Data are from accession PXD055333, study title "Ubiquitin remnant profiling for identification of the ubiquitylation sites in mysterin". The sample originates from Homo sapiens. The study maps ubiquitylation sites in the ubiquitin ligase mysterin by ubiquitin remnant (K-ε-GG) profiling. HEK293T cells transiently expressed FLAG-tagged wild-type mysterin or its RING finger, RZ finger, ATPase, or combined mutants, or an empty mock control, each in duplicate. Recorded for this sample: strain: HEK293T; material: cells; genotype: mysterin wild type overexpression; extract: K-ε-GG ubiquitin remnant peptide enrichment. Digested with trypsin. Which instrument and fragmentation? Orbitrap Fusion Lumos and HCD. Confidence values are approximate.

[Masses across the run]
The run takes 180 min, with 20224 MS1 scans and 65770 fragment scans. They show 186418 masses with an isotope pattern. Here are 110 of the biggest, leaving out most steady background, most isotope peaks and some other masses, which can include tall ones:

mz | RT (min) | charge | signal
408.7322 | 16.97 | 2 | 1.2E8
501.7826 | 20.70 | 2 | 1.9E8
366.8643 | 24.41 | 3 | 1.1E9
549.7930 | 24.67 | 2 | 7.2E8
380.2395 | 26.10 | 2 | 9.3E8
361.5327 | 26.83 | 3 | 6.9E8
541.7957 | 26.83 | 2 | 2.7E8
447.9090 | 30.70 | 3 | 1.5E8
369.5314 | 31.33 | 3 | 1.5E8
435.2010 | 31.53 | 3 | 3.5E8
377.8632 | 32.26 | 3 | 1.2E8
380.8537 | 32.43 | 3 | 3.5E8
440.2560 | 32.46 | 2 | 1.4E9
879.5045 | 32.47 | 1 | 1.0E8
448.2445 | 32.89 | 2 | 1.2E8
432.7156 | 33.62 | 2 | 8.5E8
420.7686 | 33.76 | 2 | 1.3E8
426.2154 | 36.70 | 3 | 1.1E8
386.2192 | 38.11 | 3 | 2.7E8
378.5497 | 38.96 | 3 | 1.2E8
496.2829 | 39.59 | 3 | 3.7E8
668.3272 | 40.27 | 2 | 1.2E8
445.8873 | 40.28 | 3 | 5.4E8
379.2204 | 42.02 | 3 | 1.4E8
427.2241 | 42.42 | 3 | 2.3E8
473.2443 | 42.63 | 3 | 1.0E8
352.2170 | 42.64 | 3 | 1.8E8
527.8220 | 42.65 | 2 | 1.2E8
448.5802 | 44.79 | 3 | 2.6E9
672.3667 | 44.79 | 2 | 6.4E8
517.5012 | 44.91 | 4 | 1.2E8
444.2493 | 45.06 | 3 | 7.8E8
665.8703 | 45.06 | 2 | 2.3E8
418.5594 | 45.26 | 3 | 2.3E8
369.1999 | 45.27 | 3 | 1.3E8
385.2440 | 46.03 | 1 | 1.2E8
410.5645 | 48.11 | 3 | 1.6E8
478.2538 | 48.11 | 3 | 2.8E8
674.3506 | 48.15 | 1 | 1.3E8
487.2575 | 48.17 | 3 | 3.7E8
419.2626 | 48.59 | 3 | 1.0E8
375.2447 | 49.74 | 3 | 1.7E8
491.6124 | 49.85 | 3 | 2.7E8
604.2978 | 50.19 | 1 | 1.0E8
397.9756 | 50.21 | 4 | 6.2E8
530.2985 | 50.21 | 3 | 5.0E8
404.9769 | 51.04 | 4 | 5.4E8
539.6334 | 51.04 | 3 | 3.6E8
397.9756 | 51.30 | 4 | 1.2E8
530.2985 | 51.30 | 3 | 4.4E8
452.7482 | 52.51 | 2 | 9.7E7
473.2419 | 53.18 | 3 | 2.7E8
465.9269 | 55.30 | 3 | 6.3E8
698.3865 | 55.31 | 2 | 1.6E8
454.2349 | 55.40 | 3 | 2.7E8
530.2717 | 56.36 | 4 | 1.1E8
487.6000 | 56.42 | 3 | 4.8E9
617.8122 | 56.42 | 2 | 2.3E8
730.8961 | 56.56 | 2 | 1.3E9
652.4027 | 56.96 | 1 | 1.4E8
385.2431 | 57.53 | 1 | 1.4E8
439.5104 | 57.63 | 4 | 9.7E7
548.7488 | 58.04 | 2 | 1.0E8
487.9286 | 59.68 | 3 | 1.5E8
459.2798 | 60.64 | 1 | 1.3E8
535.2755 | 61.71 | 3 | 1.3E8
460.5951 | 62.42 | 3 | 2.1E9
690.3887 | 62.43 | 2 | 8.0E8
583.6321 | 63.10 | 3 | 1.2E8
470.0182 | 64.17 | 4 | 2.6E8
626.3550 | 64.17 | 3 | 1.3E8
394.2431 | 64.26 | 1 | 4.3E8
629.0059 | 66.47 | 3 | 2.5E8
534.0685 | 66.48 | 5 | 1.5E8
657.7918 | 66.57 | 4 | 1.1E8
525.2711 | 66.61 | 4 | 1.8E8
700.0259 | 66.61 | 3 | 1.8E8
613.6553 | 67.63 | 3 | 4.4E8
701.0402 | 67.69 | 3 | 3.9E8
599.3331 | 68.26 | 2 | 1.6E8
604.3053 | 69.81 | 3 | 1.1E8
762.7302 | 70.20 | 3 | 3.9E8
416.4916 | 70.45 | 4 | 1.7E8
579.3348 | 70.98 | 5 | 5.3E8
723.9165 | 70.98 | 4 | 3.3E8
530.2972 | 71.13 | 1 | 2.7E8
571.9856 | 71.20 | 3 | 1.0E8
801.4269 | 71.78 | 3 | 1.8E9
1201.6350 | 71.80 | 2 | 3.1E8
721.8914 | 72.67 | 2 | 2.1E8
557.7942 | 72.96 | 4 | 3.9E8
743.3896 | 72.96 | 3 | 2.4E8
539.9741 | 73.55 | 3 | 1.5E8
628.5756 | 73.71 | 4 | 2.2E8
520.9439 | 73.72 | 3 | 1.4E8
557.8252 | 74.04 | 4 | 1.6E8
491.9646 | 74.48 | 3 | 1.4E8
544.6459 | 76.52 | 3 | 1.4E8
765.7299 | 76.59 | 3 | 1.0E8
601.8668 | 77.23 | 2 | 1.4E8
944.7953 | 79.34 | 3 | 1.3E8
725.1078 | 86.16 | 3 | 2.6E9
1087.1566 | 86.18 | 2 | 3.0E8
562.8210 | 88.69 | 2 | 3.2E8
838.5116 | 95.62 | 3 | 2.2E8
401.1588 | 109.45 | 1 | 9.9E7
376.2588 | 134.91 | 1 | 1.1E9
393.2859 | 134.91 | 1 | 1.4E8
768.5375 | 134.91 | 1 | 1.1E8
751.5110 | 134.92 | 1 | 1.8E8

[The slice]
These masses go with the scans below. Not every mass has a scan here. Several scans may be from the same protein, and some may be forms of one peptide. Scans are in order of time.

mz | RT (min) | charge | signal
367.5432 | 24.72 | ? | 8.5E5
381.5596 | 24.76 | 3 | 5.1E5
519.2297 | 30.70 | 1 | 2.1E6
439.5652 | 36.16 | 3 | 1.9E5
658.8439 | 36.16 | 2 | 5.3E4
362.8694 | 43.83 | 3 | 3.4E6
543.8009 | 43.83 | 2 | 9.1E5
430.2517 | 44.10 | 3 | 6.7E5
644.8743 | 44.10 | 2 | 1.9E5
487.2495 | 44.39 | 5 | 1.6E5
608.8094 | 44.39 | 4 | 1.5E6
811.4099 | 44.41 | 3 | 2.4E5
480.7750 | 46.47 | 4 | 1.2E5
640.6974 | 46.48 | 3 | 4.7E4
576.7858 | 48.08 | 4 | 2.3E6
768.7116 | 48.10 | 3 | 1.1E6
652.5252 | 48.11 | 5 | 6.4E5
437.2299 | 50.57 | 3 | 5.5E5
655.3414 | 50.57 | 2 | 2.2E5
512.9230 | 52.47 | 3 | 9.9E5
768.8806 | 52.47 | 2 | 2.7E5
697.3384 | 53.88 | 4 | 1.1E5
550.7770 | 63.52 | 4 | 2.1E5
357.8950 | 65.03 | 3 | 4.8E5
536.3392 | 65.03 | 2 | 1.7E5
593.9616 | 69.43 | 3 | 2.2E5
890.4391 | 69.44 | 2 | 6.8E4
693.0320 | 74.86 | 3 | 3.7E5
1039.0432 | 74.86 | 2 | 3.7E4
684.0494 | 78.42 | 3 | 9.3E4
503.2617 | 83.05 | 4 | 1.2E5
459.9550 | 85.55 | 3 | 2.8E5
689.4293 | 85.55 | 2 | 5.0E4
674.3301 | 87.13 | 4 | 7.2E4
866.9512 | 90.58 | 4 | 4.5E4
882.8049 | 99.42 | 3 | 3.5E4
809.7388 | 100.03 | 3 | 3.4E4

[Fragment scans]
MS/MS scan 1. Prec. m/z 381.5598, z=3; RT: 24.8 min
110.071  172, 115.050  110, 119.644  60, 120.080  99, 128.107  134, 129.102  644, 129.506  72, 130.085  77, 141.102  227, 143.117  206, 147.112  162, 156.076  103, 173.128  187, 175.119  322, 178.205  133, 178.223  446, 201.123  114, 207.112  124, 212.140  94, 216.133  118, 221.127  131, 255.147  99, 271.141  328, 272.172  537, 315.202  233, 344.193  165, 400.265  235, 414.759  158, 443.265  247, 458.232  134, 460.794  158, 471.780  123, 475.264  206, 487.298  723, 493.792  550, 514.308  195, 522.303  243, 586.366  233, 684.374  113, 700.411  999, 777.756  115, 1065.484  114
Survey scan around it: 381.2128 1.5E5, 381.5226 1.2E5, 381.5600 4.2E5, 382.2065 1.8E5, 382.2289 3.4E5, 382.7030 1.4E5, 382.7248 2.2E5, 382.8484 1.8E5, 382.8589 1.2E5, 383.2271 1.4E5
Ions assigned: 175.119 y1 +R; 272.172 y2 +P; 400.265 y3 +K; 487.298 y4 +S; 586.366 y5 +V; 700.411 y6 +N; 471.780 y7^2 +K(+114.04); 522.303 y8^2 +T; 201.123 b2 +VT; 443.265 b3 +K(+114.04); 255.147 y2-17; 173.128 a2; 216.133 SK internal; 315.202 VSK internal; 344.193 TK(+114.04) internal; 458.232 TK(+114.04)N internal
Best hit: VTK(+114.04)NVSKPR [99%]
From: Large ribosomal subunit protein eL36 (RPL36, Q9Y3U8)

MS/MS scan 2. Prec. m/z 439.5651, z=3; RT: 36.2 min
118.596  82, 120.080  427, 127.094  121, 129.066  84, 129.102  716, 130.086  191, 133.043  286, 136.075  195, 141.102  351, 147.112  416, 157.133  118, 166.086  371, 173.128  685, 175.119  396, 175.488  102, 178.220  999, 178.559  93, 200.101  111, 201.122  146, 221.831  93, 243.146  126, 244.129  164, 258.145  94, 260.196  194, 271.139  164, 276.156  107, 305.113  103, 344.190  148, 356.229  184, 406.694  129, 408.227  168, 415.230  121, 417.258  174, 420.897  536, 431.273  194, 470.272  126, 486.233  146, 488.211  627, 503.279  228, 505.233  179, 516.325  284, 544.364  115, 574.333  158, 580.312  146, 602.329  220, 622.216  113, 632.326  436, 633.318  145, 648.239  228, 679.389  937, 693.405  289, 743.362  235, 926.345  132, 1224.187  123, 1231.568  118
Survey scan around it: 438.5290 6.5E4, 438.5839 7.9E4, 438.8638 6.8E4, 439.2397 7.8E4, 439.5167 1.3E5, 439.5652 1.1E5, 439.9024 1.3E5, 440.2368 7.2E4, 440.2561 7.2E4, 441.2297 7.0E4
Ions assigned: 147.112 y1 +K; 260.196 y2 +I; 503.279 y4 +DQ; 632.326 y5 +E; 356.229 b2 +K(+114.04)L; 470.272 b4 +GG; 129.102 y1-18; 130.086 y1-17; 743.362 y6-17
Best hit: K(+114.04)LGGSQEDQIK [90%]
From: Transaldolase (TALDO1, P37837)

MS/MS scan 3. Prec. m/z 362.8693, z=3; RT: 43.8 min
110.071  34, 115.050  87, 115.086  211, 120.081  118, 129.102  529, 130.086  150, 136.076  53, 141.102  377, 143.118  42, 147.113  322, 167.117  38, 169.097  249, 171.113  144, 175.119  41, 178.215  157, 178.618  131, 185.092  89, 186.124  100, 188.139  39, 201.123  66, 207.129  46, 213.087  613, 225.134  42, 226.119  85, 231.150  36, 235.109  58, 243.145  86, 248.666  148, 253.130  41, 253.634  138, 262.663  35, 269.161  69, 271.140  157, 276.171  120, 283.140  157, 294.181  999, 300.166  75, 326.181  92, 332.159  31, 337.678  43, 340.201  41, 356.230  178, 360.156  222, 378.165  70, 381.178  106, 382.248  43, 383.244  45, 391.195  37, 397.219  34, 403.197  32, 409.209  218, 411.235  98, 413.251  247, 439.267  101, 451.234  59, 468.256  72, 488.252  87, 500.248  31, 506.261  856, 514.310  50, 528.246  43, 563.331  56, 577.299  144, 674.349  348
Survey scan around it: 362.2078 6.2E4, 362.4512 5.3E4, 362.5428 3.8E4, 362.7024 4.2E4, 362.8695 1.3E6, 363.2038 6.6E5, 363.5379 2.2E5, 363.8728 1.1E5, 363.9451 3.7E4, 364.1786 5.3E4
Ions assigned: 147.113 y1 +K; 294.181 y2 +F; 409.209 y3 +D; 506.261 y4 +P; 253.634 y4^2; 577.299 y5 +A; 674.349 y6 +P; 337.678 y6^2; 171.113 b2 +IG; 413.251 b3 +K(+114.04); 207.129 b3^2; 397.219 b7^2; 129.102 y1-18; 130.086 y1-17; 276.171 y2-18; 391.195 y3-18; 488.252 y4-18; 563.331 b5-18; 143.118 a2; 141.102 PA-28 internal; 169.097 PA internal; 185.092 PD-28 internal; 213.087 PD internal; 300.166 GK(+114.04) internal; 340.201 K(+114.04)P internal; 360.156 PDF internal; 381.178 PAPD internal; 411.235 K(+114.04)PA internal; 468.256 GK(+114.04)PA internal; 528.246 PAPDF internal; 120.081 immonium F
Best hit: IGK(+114.04)PAPDFK [99%]
From: Peroxiredoxin-2 (PRDX2, P32119)

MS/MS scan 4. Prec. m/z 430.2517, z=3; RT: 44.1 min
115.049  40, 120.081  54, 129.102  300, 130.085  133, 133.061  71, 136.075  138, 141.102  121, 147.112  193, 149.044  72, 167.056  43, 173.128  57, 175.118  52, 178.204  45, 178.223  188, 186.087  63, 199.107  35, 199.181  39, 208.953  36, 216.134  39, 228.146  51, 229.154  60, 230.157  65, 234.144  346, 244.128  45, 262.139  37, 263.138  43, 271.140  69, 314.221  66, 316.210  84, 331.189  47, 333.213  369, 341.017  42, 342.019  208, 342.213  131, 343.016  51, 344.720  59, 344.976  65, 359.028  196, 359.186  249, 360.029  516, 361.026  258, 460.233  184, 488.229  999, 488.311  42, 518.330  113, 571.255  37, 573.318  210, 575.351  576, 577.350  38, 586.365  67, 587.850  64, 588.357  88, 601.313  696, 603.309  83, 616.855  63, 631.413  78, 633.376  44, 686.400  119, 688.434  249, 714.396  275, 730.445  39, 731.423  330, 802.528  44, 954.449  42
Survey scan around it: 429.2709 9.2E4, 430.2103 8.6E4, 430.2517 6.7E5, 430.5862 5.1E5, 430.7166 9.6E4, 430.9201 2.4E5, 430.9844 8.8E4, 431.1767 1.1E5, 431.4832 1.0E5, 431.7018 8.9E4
Ions assigned: 147.112 y1 +K; 234.144 y2 +S; 333.213 y3 +V; 575.351 y4 +K(+114.04); 688.434 y5 +L; 344.720 y5^2; 228.146 b2 +RA; 359.186 b3 +M; 488.229 b4 +E; 601.313 b5 +L; 714.396 b6 +L; 129.102 y1-18; 130.085 y1-17; 216.134 y2-18; 331.189 a3; 460.233 a4; 573.318 a5; 686.400 a6; 314.221 K(+114.04)V-28 internal; 342.213 K(+114.04)V internal
Best hit: RAMELLK(+114.04)VSK [99%]
From: Large ribosomal subunit protein eL36 (RPL36, Q9Y3U8)

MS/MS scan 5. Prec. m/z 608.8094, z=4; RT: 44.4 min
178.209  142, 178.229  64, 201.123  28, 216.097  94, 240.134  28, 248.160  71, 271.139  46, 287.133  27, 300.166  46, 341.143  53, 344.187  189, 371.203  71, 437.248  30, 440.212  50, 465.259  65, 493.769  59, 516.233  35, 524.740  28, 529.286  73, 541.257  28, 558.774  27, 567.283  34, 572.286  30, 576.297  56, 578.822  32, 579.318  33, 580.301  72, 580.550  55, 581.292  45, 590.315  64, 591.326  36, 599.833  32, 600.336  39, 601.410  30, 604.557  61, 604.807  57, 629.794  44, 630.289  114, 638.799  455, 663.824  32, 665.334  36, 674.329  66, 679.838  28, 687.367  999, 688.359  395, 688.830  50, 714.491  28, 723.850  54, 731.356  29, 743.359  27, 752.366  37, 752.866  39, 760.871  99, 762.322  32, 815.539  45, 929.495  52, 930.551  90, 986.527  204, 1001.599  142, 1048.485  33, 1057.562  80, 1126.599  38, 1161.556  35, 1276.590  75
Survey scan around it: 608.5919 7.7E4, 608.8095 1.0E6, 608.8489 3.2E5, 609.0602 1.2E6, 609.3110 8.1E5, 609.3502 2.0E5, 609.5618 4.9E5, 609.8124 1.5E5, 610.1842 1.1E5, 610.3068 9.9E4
Ions assigned: 248.160 y2 +TK; 590.315 y5 +NEV; 687.367 y6 +P; 344.187 y6^2; 929.495 y7 +K(+114.04); 465.259 y7^2; 986.527 y8 +G; 493.769 y8^2; 1057.562 y9 +A; 529.286 y9^2; 578.822 y10^2 +V; 731.356 b6; 1048.485 b9 +ETS; 524.740 b9^2; 1161.556 b10 +I; 581.292 b10^2; 1276.590 b11 +D; 638.799 b11^2; 723.850 b13^2 +VA; 752.366 b14^2 +G; 240.134 b2-18; 516.233 b9-17^2; 572.286 b10-18^2; 629.794 b11-18^2; 630.289 b11-17^2; 743.359 b14-18^2; 604.557 parent-17^4; 201.123 SI internal; 300.166 GK(+114.04) internal; 341.143 PNE internal; 371.203 AGK(+114.04) internal; 440.212 PNEV internal; 604.807 parent-17^4 iso1; 752.866 b14^2 iso1
Best hit: KESKEEETSIDVAGK(+114.04)PNEVTK [99%]
From: Monocarboxylate transporter 1 (SLC16A1, P53985)

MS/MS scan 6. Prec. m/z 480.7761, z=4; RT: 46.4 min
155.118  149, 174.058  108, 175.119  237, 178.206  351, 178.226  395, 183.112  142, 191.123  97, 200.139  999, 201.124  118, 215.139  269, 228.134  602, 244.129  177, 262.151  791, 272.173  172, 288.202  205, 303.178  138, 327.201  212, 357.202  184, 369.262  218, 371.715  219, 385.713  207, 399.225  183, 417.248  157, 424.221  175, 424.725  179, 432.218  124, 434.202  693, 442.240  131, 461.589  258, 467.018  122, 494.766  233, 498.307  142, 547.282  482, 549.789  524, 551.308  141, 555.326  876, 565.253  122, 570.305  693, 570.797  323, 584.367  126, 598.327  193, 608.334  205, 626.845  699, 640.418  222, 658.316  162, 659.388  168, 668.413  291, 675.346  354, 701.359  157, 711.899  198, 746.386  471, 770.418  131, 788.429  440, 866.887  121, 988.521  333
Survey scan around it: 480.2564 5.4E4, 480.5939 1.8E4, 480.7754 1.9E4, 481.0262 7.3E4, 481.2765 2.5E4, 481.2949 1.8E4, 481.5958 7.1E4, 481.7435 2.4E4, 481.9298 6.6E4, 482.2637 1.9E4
Ions assigned: 175.119 y1 +R; 303.178 y2 +Q; 432.218 y3 +E; 570.305 y8^2; 626.845 y9^2 +L; 711.899 y11^2 +GI; 369.262 b3 +RIV; 498.307 b4 +E; 555.326 b5 +G; 668.413 b6 +I; 640.418 a6; 399.225 IVEG internal
Best hit: RIVEGILK(+114.04)RPPDEQR [99%]
From: Elongin-B (ELOB, Q15370)

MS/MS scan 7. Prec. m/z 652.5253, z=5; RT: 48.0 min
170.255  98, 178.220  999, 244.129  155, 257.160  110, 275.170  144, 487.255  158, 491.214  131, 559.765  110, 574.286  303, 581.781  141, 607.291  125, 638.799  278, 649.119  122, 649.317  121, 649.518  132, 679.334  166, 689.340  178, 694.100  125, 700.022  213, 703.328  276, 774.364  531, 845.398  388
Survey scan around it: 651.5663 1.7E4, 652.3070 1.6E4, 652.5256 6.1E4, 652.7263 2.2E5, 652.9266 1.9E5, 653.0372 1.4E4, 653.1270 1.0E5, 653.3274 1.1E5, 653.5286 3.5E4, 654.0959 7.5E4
Ions assigned: 275.170 y2 +QK; 487.255 y4 +PD; 244.129 y4^2; 574.286 y5 +S; 703.328 y6 +E; 774.364 y7 +A; 845.398 y8 +A; 700.022 y19^3; 638.799 b11^2; 257.160 y2-18; 679.334 b12-18^2; 649.119 parent-17^5; 649.317 parent-17^5 iso1; 649.518 parent-17^5 iso2
Best hit: KESKEEETSIDVAGKPNEVTK(+114.04)AAESPDQK [80%]; alternatively KESKEEETSIDVAGK(+114.04)PNEVTKAAESPDQK [10%]
From: Monocarboxylate transporter 1 (SLC16A1, P53985)

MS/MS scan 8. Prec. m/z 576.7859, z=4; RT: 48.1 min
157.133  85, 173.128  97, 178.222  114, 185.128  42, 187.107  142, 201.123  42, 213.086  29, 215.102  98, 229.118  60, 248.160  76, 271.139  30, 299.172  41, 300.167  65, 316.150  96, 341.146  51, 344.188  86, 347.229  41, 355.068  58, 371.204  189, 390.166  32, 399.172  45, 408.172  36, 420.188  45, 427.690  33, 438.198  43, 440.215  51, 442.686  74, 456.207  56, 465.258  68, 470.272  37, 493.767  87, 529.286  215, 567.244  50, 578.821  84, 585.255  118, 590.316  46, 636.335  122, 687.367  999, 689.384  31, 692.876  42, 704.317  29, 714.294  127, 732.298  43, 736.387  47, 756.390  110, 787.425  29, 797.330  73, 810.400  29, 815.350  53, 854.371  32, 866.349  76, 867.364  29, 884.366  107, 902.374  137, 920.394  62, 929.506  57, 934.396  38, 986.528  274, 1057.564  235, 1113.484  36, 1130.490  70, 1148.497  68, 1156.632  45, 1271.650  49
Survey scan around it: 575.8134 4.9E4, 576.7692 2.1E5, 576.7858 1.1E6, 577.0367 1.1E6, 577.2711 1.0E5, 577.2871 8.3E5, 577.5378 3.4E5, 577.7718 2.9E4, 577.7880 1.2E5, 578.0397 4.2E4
Compared with scan 5, the neutral mass is about 128.09 Da lighter. Recurring here: that scan's y6^2, y7, y7^2, y8, y8^2, y9, y9^2 and y10^2. Moved by the same mass: that scan's b9 to 920.394 (b8 here), b11 to 1148.497 (b10 here).
Ions assigned: 248.160 y2 +TK; 347.229 y3 +V; 590.316 y5 +NE; 687.367 y6 +P; 344.188 y6^2; 929.506 y7 +K(+114.04); 465.258 y7^2; 986.528 y8 +G; 493.767 y8^2; 1057.564 y9 +A; 529.286 y9^2; 1156.632 y10 +V; 578.821 y10^2; 1271.650 y11 +D; 636.335 y11^2; 692.876 y12^2 +I; 736.387 y13^2 +S; 732.298 b6; 920.394 b8 +TS; 1148.497 b10 +ID; 456.207 b4-18; 585.255 b5-18; 714.294 b6-18; 815.350 b7-18; 408.172 b7-18^2; 902.374 b8-18; 1130.490 b10-18; 173.128 SI-28 internal; 187.107 DV-28 internal; 201.123 SI internal; 215.102 DV internal; 229.118 ID internal; 300.167 GK(+114.04) internal; 316.150 SID internal; 341.146 PNE internal; 371.204 AGK(+114.04) internal; 440.215 PNEV internal; 470.272 VAGK(+114.04) internal
Best hit: ESKEEETSIDVAGK(+114.04)PNEVTK [99%]
From: Monocarboxylate transporter 1 (SLC16A1, P53985)

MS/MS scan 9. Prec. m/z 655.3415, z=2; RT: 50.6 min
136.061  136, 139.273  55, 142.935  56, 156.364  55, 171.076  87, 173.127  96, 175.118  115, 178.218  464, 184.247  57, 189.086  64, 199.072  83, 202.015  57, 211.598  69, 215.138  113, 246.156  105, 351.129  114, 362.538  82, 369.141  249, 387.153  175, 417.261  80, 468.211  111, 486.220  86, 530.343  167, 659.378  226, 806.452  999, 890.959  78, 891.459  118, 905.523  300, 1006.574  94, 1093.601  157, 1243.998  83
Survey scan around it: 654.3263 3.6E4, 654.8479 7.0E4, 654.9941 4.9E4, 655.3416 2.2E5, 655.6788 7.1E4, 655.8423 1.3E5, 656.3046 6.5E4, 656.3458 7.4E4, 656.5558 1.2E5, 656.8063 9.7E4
Ions assigned: 175.118 y1 +R; 417.261 y2 +K(+114.04); 530.343 y3 +L; 659.378 y4 +E; 806.452 y5 +F; 905.523 y6 +V; 1006.574 y7 +T; 1093.601 y8 +S; 199.072 b2-18; 387.153 b4-18; 486.220 b5-18; 189.086 a2
Best hit: ESSTVFELK(+114.04)R [99%]
From: Elongin-B (ELOB, Q15370)

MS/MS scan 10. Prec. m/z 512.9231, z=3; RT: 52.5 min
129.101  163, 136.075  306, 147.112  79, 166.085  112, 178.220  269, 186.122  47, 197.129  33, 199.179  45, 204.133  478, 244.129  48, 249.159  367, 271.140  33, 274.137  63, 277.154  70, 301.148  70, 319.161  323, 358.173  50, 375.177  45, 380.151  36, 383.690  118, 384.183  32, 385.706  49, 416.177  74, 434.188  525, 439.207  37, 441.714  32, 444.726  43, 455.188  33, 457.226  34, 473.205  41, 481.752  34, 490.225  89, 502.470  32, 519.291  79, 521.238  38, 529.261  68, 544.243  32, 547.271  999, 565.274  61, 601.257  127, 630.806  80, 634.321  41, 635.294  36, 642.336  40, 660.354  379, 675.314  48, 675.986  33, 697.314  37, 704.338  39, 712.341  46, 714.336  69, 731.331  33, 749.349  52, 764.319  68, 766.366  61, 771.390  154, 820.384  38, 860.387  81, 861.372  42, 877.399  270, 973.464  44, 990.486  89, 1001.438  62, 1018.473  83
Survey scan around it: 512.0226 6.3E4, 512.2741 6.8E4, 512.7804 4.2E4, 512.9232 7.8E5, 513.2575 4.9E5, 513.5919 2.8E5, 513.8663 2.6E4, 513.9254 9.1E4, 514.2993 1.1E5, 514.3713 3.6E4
Ions assigned: 147.112 y1 +K; 204.133 y2 +G; 319.161 y3 +D; 434.188 y4 +D; 547.271 y5 +L; 274.137 y5^2; 660.354 y6 +L; 1018.473 y9 +DDQ; 630.806 y10^2 +K(+114.04); 712.341 y11^2 +Y; 277.154 b2 +LY; 519.291 b3 +K(+114.04); 634.321 b4 +D; 749.349 b5 +D; 375.177 b5^2; 877.399 b6 +Q; 439.207 b6^2; 990.486 b7 +L; 129.101 y1-18; 186.122 y2-18; 301.148 y3-18; 416.177 y4-18; 529.261 y5-18; 642.336 y6-18; 771.390 y7-17; 385.706 y7-18^2; 1001.438 y9-17; 731.331 b5-18; 860.387 b6-17; 973.464 b7-17; 249.159 a2; 358.173 K(+114.04)D internal; 457.226 LLDD internal; 521.238 YK(+114.04)D internal; 601.257 K(+114.04)DDQ internal; 136.075 immonium Y
Best hit: LYK(+114.04)DDQLLDDGK [99%]
From: Elongin-B (ELOB, Q15370)

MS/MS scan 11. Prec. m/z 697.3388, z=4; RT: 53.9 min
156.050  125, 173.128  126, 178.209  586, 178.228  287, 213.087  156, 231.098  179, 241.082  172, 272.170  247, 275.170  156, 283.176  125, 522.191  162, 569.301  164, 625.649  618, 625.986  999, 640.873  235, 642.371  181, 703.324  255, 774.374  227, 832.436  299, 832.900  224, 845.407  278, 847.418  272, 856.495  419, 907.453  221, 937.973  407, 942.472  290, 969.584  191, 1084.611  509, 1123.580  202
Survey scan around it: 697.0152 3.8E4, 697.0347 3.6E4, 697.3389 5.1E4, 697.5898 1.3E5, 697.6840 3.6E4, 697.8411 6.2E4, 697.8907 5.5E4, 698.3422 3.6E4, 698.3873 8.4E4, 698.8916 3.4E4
Ions assigned: 275.170 y2 +QK; 703.324 y6; 774.374 y7 +A; 845.407 y8 +A; 942.472 y17^2; 241.082 b2-18; 231.098 a2
Best hit: EEETSIDVAGKPNEVTK(+114.04)AAESPDQK [40%]; alternatively EEETSIDVAGK(+114.04)PNEVTKAAESPDQK [20%]
From: Monocarboxylate transporter 1 (SLC16A1, P53985), if the peptide is right

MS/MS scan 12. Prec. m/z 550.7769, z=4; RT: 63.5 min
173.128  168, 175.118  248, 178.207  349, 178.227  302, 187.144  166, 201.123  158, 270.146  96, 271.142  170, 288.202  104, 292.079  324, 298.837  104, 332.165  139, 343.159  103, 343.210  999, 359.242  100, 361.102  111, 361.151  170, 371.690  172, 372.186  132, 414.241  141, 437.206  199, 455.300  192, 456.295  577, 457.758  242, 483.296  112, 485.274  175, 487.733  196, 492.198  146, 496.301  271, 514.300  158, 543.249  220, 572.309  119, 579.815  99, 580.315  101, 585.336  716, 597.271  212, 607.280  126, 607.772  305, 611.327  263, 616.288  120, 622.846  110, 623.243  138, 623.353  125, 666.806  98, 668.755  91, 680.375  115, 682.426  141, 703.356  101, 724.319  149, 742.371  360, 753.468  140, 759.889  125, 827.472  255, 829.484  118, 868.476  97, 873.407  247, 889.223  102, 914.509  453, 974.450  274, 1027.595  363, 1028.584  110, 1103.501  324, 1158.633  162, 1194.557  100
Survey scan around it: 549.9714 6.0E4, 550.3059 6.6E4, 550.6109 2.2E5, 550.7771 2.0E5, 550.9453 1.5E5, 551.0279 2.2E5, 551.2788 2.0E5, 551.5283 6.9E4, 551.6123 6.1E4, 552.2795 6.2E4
Ions assigned: 175.118 y1 +R; 288.202 y2 +L; 359.242 y3 +A; 496.301 y4 +H; 611.327 y5 +D; 742.371 y6 +M; 371.690 y6^2; 873.407 y7 +M; 437.206 y7^2; 974.450 y8 +T; 487.733 y8^2; 1103.501 y9 +E; 616.288 y10^2 +Q; 666.806 y11^2 +T; 724.319 y12^2 +D; 455.300 b3 +IK(+114.04)V; 682.426 b5 +LN; 753.468 b6 +A; 868.476 b7 +D; 485.274 b8^2 +T; 543.249 y9-18^2; 607.280 y10-18^2; 607.772 y10-17^2
Best hit: IK(+114.04)VLNADTQETMMDHALR [99%]
From: Amyloid-beta A4 precursor protein-binding family A member 2 (APBA2, Q99767)

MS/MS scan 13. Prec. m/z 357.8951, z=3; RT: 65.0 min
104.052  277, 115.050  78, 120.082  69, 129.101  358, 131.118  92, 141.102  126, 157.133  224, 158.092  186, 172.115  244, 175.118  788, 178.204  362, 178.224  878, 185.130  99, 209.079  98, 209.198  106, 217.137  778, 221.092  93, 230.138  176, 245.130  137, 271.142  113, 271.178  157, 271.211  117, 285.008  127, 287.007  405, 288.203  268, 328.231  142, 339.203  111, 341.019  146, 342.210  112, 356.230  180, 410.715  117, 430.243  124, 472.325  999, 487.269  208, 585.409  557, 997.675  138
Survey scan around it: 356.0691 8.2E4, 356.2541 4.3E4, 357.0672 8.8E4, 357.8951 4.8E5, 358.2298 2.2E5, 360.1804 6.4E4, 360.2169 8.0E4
Ions assigned: 175.118 y1 +R; 288.203 y2 +L; 472.325 y4 +LA; 585.409 y5 +L; 245.130 b2 +ML; 487.269 b3 +K(+114.04); 158.092 y1-17; 271.178 y2-17; 342.210 y3-17; 217.137 a2; 328.231 LK(+114.04)-28 internal; 356.230 LK(+114.04) internal; 104.052 immonium M
Best hit: MLK(+114.04)LLALR [99%]
From: Uncharacterized protein C15orf39 (C15orf39, Q6ZRI6)

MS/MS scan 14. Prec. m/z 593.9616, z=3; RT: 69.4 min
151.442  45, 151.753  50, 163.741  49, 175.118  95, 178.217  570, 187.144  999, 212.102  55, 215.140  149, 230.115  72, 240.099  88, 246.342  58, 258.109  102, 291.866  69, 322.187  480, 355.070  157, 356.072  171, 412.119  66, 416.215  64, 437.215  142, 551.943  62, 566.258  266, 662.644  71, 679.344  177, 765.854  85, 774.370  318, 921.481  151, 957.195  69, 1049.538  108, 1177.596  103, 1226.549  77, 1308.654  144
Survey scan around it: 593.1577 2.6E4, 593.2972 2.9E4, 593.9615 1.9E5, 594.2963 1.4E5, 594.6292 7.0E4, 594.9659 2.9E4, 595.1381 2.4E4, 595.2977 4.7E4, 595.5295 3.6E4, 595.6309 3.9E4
Ions assigned: 175.118 y1 +R; 322.187 y2 +F; 437.215 y3 +D; 566.258 y4 +E; 679.344 y5 +L; 921.481 y6 +K(+114.04); 1049.538 y7 +Q; 1177.596 y8 +Q; 215.140 b2 +TI; 774.370 y11-18^2; 187.144 a2; 230.115 QE-28 internal; 240.099 QE-18 internal; 258.109 QE internal
Best hit: TIQEMQQK(+114.04)LEDFR [99%]
From: Alpha-actinin-4 (ACTN4, O43707)

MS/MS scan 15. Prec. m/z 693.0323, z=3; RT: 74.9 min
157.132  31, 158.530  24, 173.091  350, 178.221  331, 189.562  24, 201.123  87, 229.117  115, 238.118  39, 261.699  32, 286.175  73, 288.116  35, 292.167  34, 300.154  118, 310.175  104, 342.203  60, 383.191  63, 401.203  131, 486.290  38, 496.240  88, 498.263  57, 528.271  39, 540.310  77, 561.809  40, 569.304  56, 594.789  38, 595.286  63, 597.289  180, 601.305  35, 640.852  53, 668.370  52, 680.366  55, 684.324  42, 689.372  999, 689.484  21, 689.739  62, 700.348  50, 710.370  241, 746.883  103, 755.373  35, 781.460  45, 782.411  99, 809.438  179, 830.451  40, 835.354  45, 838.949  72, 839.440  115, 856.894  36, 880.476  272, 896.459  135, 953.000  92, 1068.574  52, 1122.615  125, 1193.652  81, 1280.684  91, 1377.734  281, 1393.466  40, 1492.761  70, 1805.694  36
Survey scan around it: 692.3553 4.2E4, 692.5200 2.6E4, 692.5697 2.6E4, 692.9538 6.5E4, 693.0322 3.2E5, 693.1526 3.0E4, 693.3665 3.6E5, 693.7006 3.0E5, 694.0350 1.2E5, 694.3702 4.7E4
Ions assigned: 310.175 y2 +YK; 496.240 y4 +GE; 597.289 y5 +T; 710.370 y6 +L; 809.438 y7 +V; 880.476 y8 +A; 1122.615 y9 +K(+114.04); 561.809 y9^2; 1193.652 y10 +A; 1280.684 y11 +S; 640.852 y11^2; 1377.734 y12 +P; 689.372 y12^2; 1492.761 y13 +D; 746.883 y13^2; 782.411 y14^2 +A; 838.949 y15^2 +L; 896.459 y16^2 +D; 953.000 y17^2 +L; 173.091 b2 +TA; 286.175 b3 +L; 401.203 b4 +D; 700.348 b7 +LAD; 292.167 y2-18; 680.366 y12-18^2; 383.191 b4-18; 201.123 LD-28 internal; 229.117 LD internal; 288.116 TGE internal; 300.154 ALD internal; 342.203 LDL internal; 498.263 PSAK(+114.04) internal; 569.304 PSAK(+114.04)A internal; 668.370 PSAK(+114.04)AV internal
Best hit: TALDLADPSAK(+114.04)AVLTGEYK [99%]
From: Poly [ADP-ribose] polymerase tankyrase-2 (TNKS2, Q9H2K2)

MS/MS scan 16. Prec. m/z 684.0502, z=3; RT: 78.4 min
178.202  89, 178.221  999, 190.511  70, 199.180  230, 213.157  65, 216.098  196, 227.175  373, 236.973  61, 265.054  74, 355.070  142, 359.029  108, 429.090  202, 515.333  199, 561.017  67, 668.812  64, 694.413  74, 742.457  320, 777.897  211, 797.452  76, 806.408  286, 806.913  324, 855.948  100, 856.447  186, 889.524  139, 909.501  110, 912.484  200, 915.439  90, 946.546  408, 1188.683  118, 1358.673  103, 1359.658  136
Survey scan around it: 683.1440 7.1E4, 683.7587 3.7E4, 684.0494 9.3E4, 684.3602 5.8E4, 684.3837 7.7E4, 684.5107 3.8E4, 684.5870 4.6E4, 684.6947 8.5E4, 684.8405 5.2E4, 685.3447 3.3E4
Ions assigned: 1358.673 y12; 777.897 y14^2 +PV; 806.408 y15^2 +G; 855.948 y16^2 +V; 912.484 y17^2 +L; 227.175 b2 +IL; 199.180 a2; 806.913 y15^2 iso1; 856.447 y16^2 iso1
Best hit: ILLVGPVGSGK(+114.04)SSFFNSVK [45%]; alternatively ILLVGPVGSGKSSFFNSVK(+114.04) [40%]
From: Interferon-induced protein 44-like (IFI44L, Q53G44)

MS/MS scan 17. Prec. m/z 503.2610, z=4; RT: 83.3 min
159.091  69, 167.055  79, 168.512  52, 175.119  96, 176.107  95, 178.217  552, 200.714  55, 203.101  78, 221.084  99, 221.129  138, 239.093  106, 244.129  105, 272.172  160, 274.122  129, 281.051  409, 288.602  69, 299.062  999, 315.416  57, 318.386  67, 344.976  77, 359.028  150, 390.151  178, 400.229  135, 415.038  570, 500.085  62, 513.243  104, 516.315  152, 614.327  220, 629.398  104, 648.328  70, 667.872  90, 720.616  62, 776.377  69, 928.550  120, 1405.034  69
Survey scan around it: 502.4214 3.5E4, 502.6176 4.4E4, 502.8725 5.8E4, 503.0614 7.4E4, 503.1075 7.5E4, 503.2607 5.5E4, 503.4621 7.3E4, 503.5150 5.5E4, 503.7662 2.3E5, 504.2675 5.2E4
Ions assigned: nothing assigned
Best hit: unassigned

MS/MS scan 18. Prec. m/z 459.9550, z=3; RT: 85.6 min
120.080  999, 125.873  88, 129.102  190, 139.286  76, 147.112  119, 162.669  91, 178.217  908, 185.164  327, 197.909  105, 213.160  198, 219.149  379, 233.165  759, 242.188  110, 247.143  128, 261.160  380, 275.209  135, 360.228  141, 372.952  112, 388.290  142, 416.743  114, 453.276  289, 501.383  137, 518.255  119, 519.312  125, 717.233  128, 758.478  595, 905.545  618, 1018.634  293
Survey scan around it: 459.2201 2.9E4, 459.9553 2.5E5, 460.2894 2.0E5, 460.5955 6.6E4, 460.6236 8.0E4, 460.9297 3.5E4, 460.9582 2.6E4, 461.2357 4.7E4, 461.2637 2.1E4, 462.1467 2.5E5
Ions assigned: 147.112 y1 +K; 275.209 y2 +K; 388.290 y3 +L; 501.383 y4 +I; 758.478 y7 +GAE; 905.545 y8 +F; 453.276 y8^2; 1018.634 y9 +L; 261.160 b2 +LF; 360.228 b3 +V; 129.102 y1-18; 233.165 a2; 185.164 VL-28 internal; 213.160 VL internal; 219.149 FV-28 internal; 242.188 LK internal; 247.143 FV internal; 120.080 immonium F
Best hit: LFVLFGAEILKK [99%]
From: Transaldolase (TALDO1, P37837)

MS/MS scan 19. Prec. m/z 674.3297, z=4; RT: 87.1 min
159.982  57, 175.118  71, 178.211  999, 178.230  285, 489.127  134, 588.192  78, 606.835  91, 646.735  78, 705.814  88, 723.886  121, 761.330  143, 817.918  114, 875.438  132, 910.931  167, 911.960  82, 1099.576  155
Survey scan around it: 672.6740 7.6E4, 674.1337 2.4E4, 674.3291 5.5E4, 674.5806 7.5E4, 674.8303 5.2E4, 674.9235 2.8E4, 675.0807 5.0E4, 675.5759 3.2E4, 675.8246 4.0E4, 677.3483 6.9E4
Ions assigned: 175.118 y1 +R; 1099.576 y8; 606.835 y9^2 +L; 723.886 y11^2 +AY; 817.918 y13^2 +GM; 875.438 y14^2 +D; 910.931 y15^2 +A; 761.330 b7
Best hit: MIQMAGEIADGMAYLNANK(+114.04)FVHR [90%]
From: Insulin-like growth factor 1 receptor (IGF1R, P08069)

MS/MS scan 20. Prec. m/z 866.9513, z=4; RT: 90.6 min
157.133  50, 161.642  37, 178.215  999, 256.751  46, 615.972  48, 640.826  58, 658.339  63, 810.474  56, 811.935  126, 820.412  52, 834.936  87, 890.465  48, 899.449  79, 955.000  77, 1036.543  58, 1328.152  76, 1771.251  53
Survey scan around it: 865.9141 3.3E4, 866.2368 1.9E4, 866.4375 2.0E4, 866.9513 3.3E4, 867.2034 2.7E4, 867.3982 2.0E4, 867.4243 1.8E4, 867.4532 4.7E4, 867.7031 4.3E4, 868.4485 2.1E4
Ions assigned: 1036.543 y17^2; 1328.152 y22^2; 810.474 b7; 640.826 b11^2; 834.936 b14^2 +IFQ; 890.465 b15-17^2; 157.133 a2
Best hit: AIVGK(+114.04)NLPDEEIFQQLNQLNSLHQETIMK [60%]
From: COMM domain-containing protein 8 (COMMD8, Q9NX08), if the peptide is right

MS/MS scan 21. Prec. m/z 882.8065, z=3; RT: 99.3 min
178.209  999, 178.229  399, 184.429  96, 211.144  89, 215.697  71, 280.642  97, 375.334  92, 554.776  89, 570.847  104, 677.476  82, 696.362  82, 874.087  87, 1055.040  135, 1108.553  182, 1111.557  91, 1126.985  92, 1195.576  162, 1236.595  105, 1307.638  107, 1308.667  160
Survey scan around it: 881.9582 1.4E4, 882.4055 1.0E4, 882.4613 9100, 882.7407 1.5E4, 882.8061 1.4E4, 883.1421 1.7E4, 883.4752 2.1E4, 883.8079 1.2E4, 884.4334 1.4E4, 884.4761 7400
Ions assigned: 1108.553 y9; 554.776 y9^2; 1195.576 y10 +S; 1308.667 y11 +L; 1055.040 y17^2; 1111.557 y18^2 +L
Best hit: LTPLLSGWLDK(+114.04)LSPQGNYVFQR [60%]
From: Arf-GAP with Rho-GAP domain, ANK repeat and PH domain-containing protein 3 (ARAP3, Q8WWN8), if the peptide is right

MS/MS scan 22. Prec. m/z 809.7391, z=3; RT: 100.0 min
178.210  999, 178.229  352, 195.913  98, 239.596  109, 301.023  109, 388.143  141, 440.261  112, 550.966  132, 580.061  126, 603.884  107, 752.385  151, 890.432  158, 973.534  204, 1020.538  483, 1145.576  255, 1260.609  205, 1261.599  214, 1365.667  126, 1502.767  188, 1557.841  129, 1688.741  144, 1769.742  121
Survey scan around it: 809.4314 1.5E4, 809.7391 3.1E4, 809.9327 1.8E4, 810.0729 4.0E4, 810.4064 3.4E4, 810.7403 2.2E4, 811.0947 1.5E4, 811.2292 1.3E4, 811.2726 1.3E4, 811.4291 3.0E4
Ions assigned: 973.534 y8; 1145.576 y10 +GD; 1260.609 y11 +D; 1502.767 y12 +K(+114.04); 1020.538 y17^2; 752.385 y19^3 +NT; 388.143 b4
Best hit: DGNTPLDLVK(+114.04)DGDTDIQDLLR [90%]
From: Poly [ADP-ribose] polymerase tankyrase-2 (TNKS2, Q9H2K2)

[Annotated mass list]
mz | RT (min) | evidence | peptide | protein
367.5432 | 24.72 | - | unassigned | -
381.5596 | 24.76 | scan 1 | VTK(+114.04)NVSKPR | RPL36
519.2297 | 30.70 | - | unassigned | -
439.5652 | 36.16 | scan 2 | K(+114.04)LGGSQEDQIK | TALDO1
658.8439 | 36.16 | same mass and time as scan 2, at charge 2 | K(+114.04)LGGSQEDQIK | TALDO1
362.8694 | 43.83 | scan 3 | IGK(+114.04)PAPDFK | PRDX2
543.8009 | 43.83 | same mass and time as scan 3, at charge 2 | IGK(+114.04)PAPDFK | PRDX2
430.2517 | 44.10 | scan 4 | RAMELLK(+114.04)VSK | RPL36
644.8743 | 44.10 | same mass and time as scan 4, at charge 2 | RAMELLK(+114.04)VSK | RPL36
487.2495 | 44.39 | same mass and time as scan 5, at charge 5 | KESKEEETSIDVAGK(+114.04)PNEVTK | SLC16A1
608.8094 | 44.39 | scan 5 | KESKEEETSIDVAGK(+114.04)PNEVTK | SLC16A1
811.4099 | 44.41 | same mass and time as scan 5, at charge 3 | KESKEEETSIDVAGK(+114.04)PNEVTK | SLC16A1
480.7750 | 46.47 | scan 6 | RIVEGILK(+114.04)RPPDEQR | ELOB
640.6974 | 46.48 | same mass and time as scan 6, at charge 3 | RIVEGILK(+114.04)RPPDEQR | ELOB
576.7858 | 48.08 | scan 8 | ESKEEETSIDVAGK(+114.04)PNEVTK | SLC16A1
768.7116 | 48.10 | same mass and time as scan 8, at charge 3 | ESKEEETSIDVAGK(+114.04)PNEVTK | SLC16A1
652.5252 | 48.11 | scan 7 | KESKEEETSIDVAGKPNEVTK(+114.04)AAESPDQK (site uncertain) | SLC16A1
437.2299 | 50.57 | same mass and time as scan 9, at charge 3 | ESSTVFELK(+114.04)R | ELOB
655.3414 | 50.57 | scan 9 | ESSTVFELK(+114.04)R | ELOB
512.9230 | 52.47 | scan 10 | LYK(+114.04)DDQLLDDGK | ELOB
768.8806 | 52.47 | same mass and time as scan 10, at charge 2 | LYK(+114.04)DDQLLDDGK | ELOB
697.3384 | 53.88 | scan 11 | EEETSIDVAGKPNEVTK(+114.04)AAESPDQK (only a guess) | SLC16A1, if the peptide is right
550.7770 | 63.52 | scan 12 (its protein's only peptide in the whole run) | IK(+114.04)VLNADTQETMMDHALR | APBA2 (rests on one peptide)
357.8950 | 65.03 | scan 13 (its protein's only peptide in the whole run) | MLK(+114.04)LLALR | C15orf39 (rests on one peptide)
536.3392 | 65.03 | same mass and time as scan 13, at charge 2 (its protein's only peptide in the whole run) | MLK(+114.04)LLALR | C15orf39 (rests on one peptide)
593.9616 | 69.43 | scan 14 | TIQEMQQK(+114.04)LEDFR | ACTN4
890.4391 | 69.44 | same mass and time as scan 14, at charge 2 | TIQEMQQK(+114.04)LEDFR | ACTN4
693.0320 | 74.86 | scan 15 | TALDLADPSAK(+114.04)AVLTGEYK | TNKS2
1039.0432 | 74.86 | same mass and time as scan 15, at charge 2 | TALDLADPSAK(+114.04)AVLTGEYK | TNKS2
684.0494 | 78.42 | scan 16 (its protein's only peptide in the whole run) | ILLVGPVGSGK(+114.04)SSFFNSVK (site uncertain) | IFI44L (rests on one peptide)
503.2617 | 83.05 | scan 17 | unassigned | -
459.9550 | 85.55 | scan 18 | LFVLFGAEILKK | TALDO1
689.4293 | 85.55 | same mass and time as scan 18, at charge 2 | LFVLFGAEILKK | TALDO1
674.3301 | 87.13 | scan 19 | MIQMAGEIADGMAYLNANK(+114.04)FVHR | IGF1R
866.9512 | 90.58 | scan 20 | AIVGK(+114.04)NLPDEEIFQQLNQLNSLHQETIMK (uncertain) | COMMD8, if the peptide is right
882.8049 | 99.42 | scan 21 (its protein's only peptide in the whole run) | LTPLLSGWLDK(+114.04)LSPQGNYVFQR (uncertain) | ARAP3, if the peptide is right (rests on one peptide)
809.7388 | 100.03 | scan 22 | DGNTPLDLVK(+114.04)DGDTDIQDLLR | TNKS2

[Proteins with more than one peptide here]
- Scans 1 and 4: 2 peptides of Large ribosomal subunit protein eL36 (RPL36, Q9Y3U8). These scans cover residues 17-25 and 56-65 of its 105 residues.
- Scans 2 and 18: 2 peptides of Transaldolase (TALDO1, P37837). These scans cover residues 71-81 and 87-98 of its 337 residues.
- Scans 5, 7 and 8: 3 peptides of Monocarboxylate transporter 1 (SLC16A1, P53985). These scans cover residues 459-487 of its 500 residues. Scan 11 may belong here too.
- Scans 6, 9 and 10: 3 peptides of Elongin-B (ELOB, Q15370). These scans cover residues 20-55 of its 118 residues.
- Scans 15 and 22: 2 peptides of Poly [ADP-ribose] polymerase tankyrase-2 (TNKS2, Q9H2K2). These scans cover residues 159-177 and 624-644 of its 1166 residues.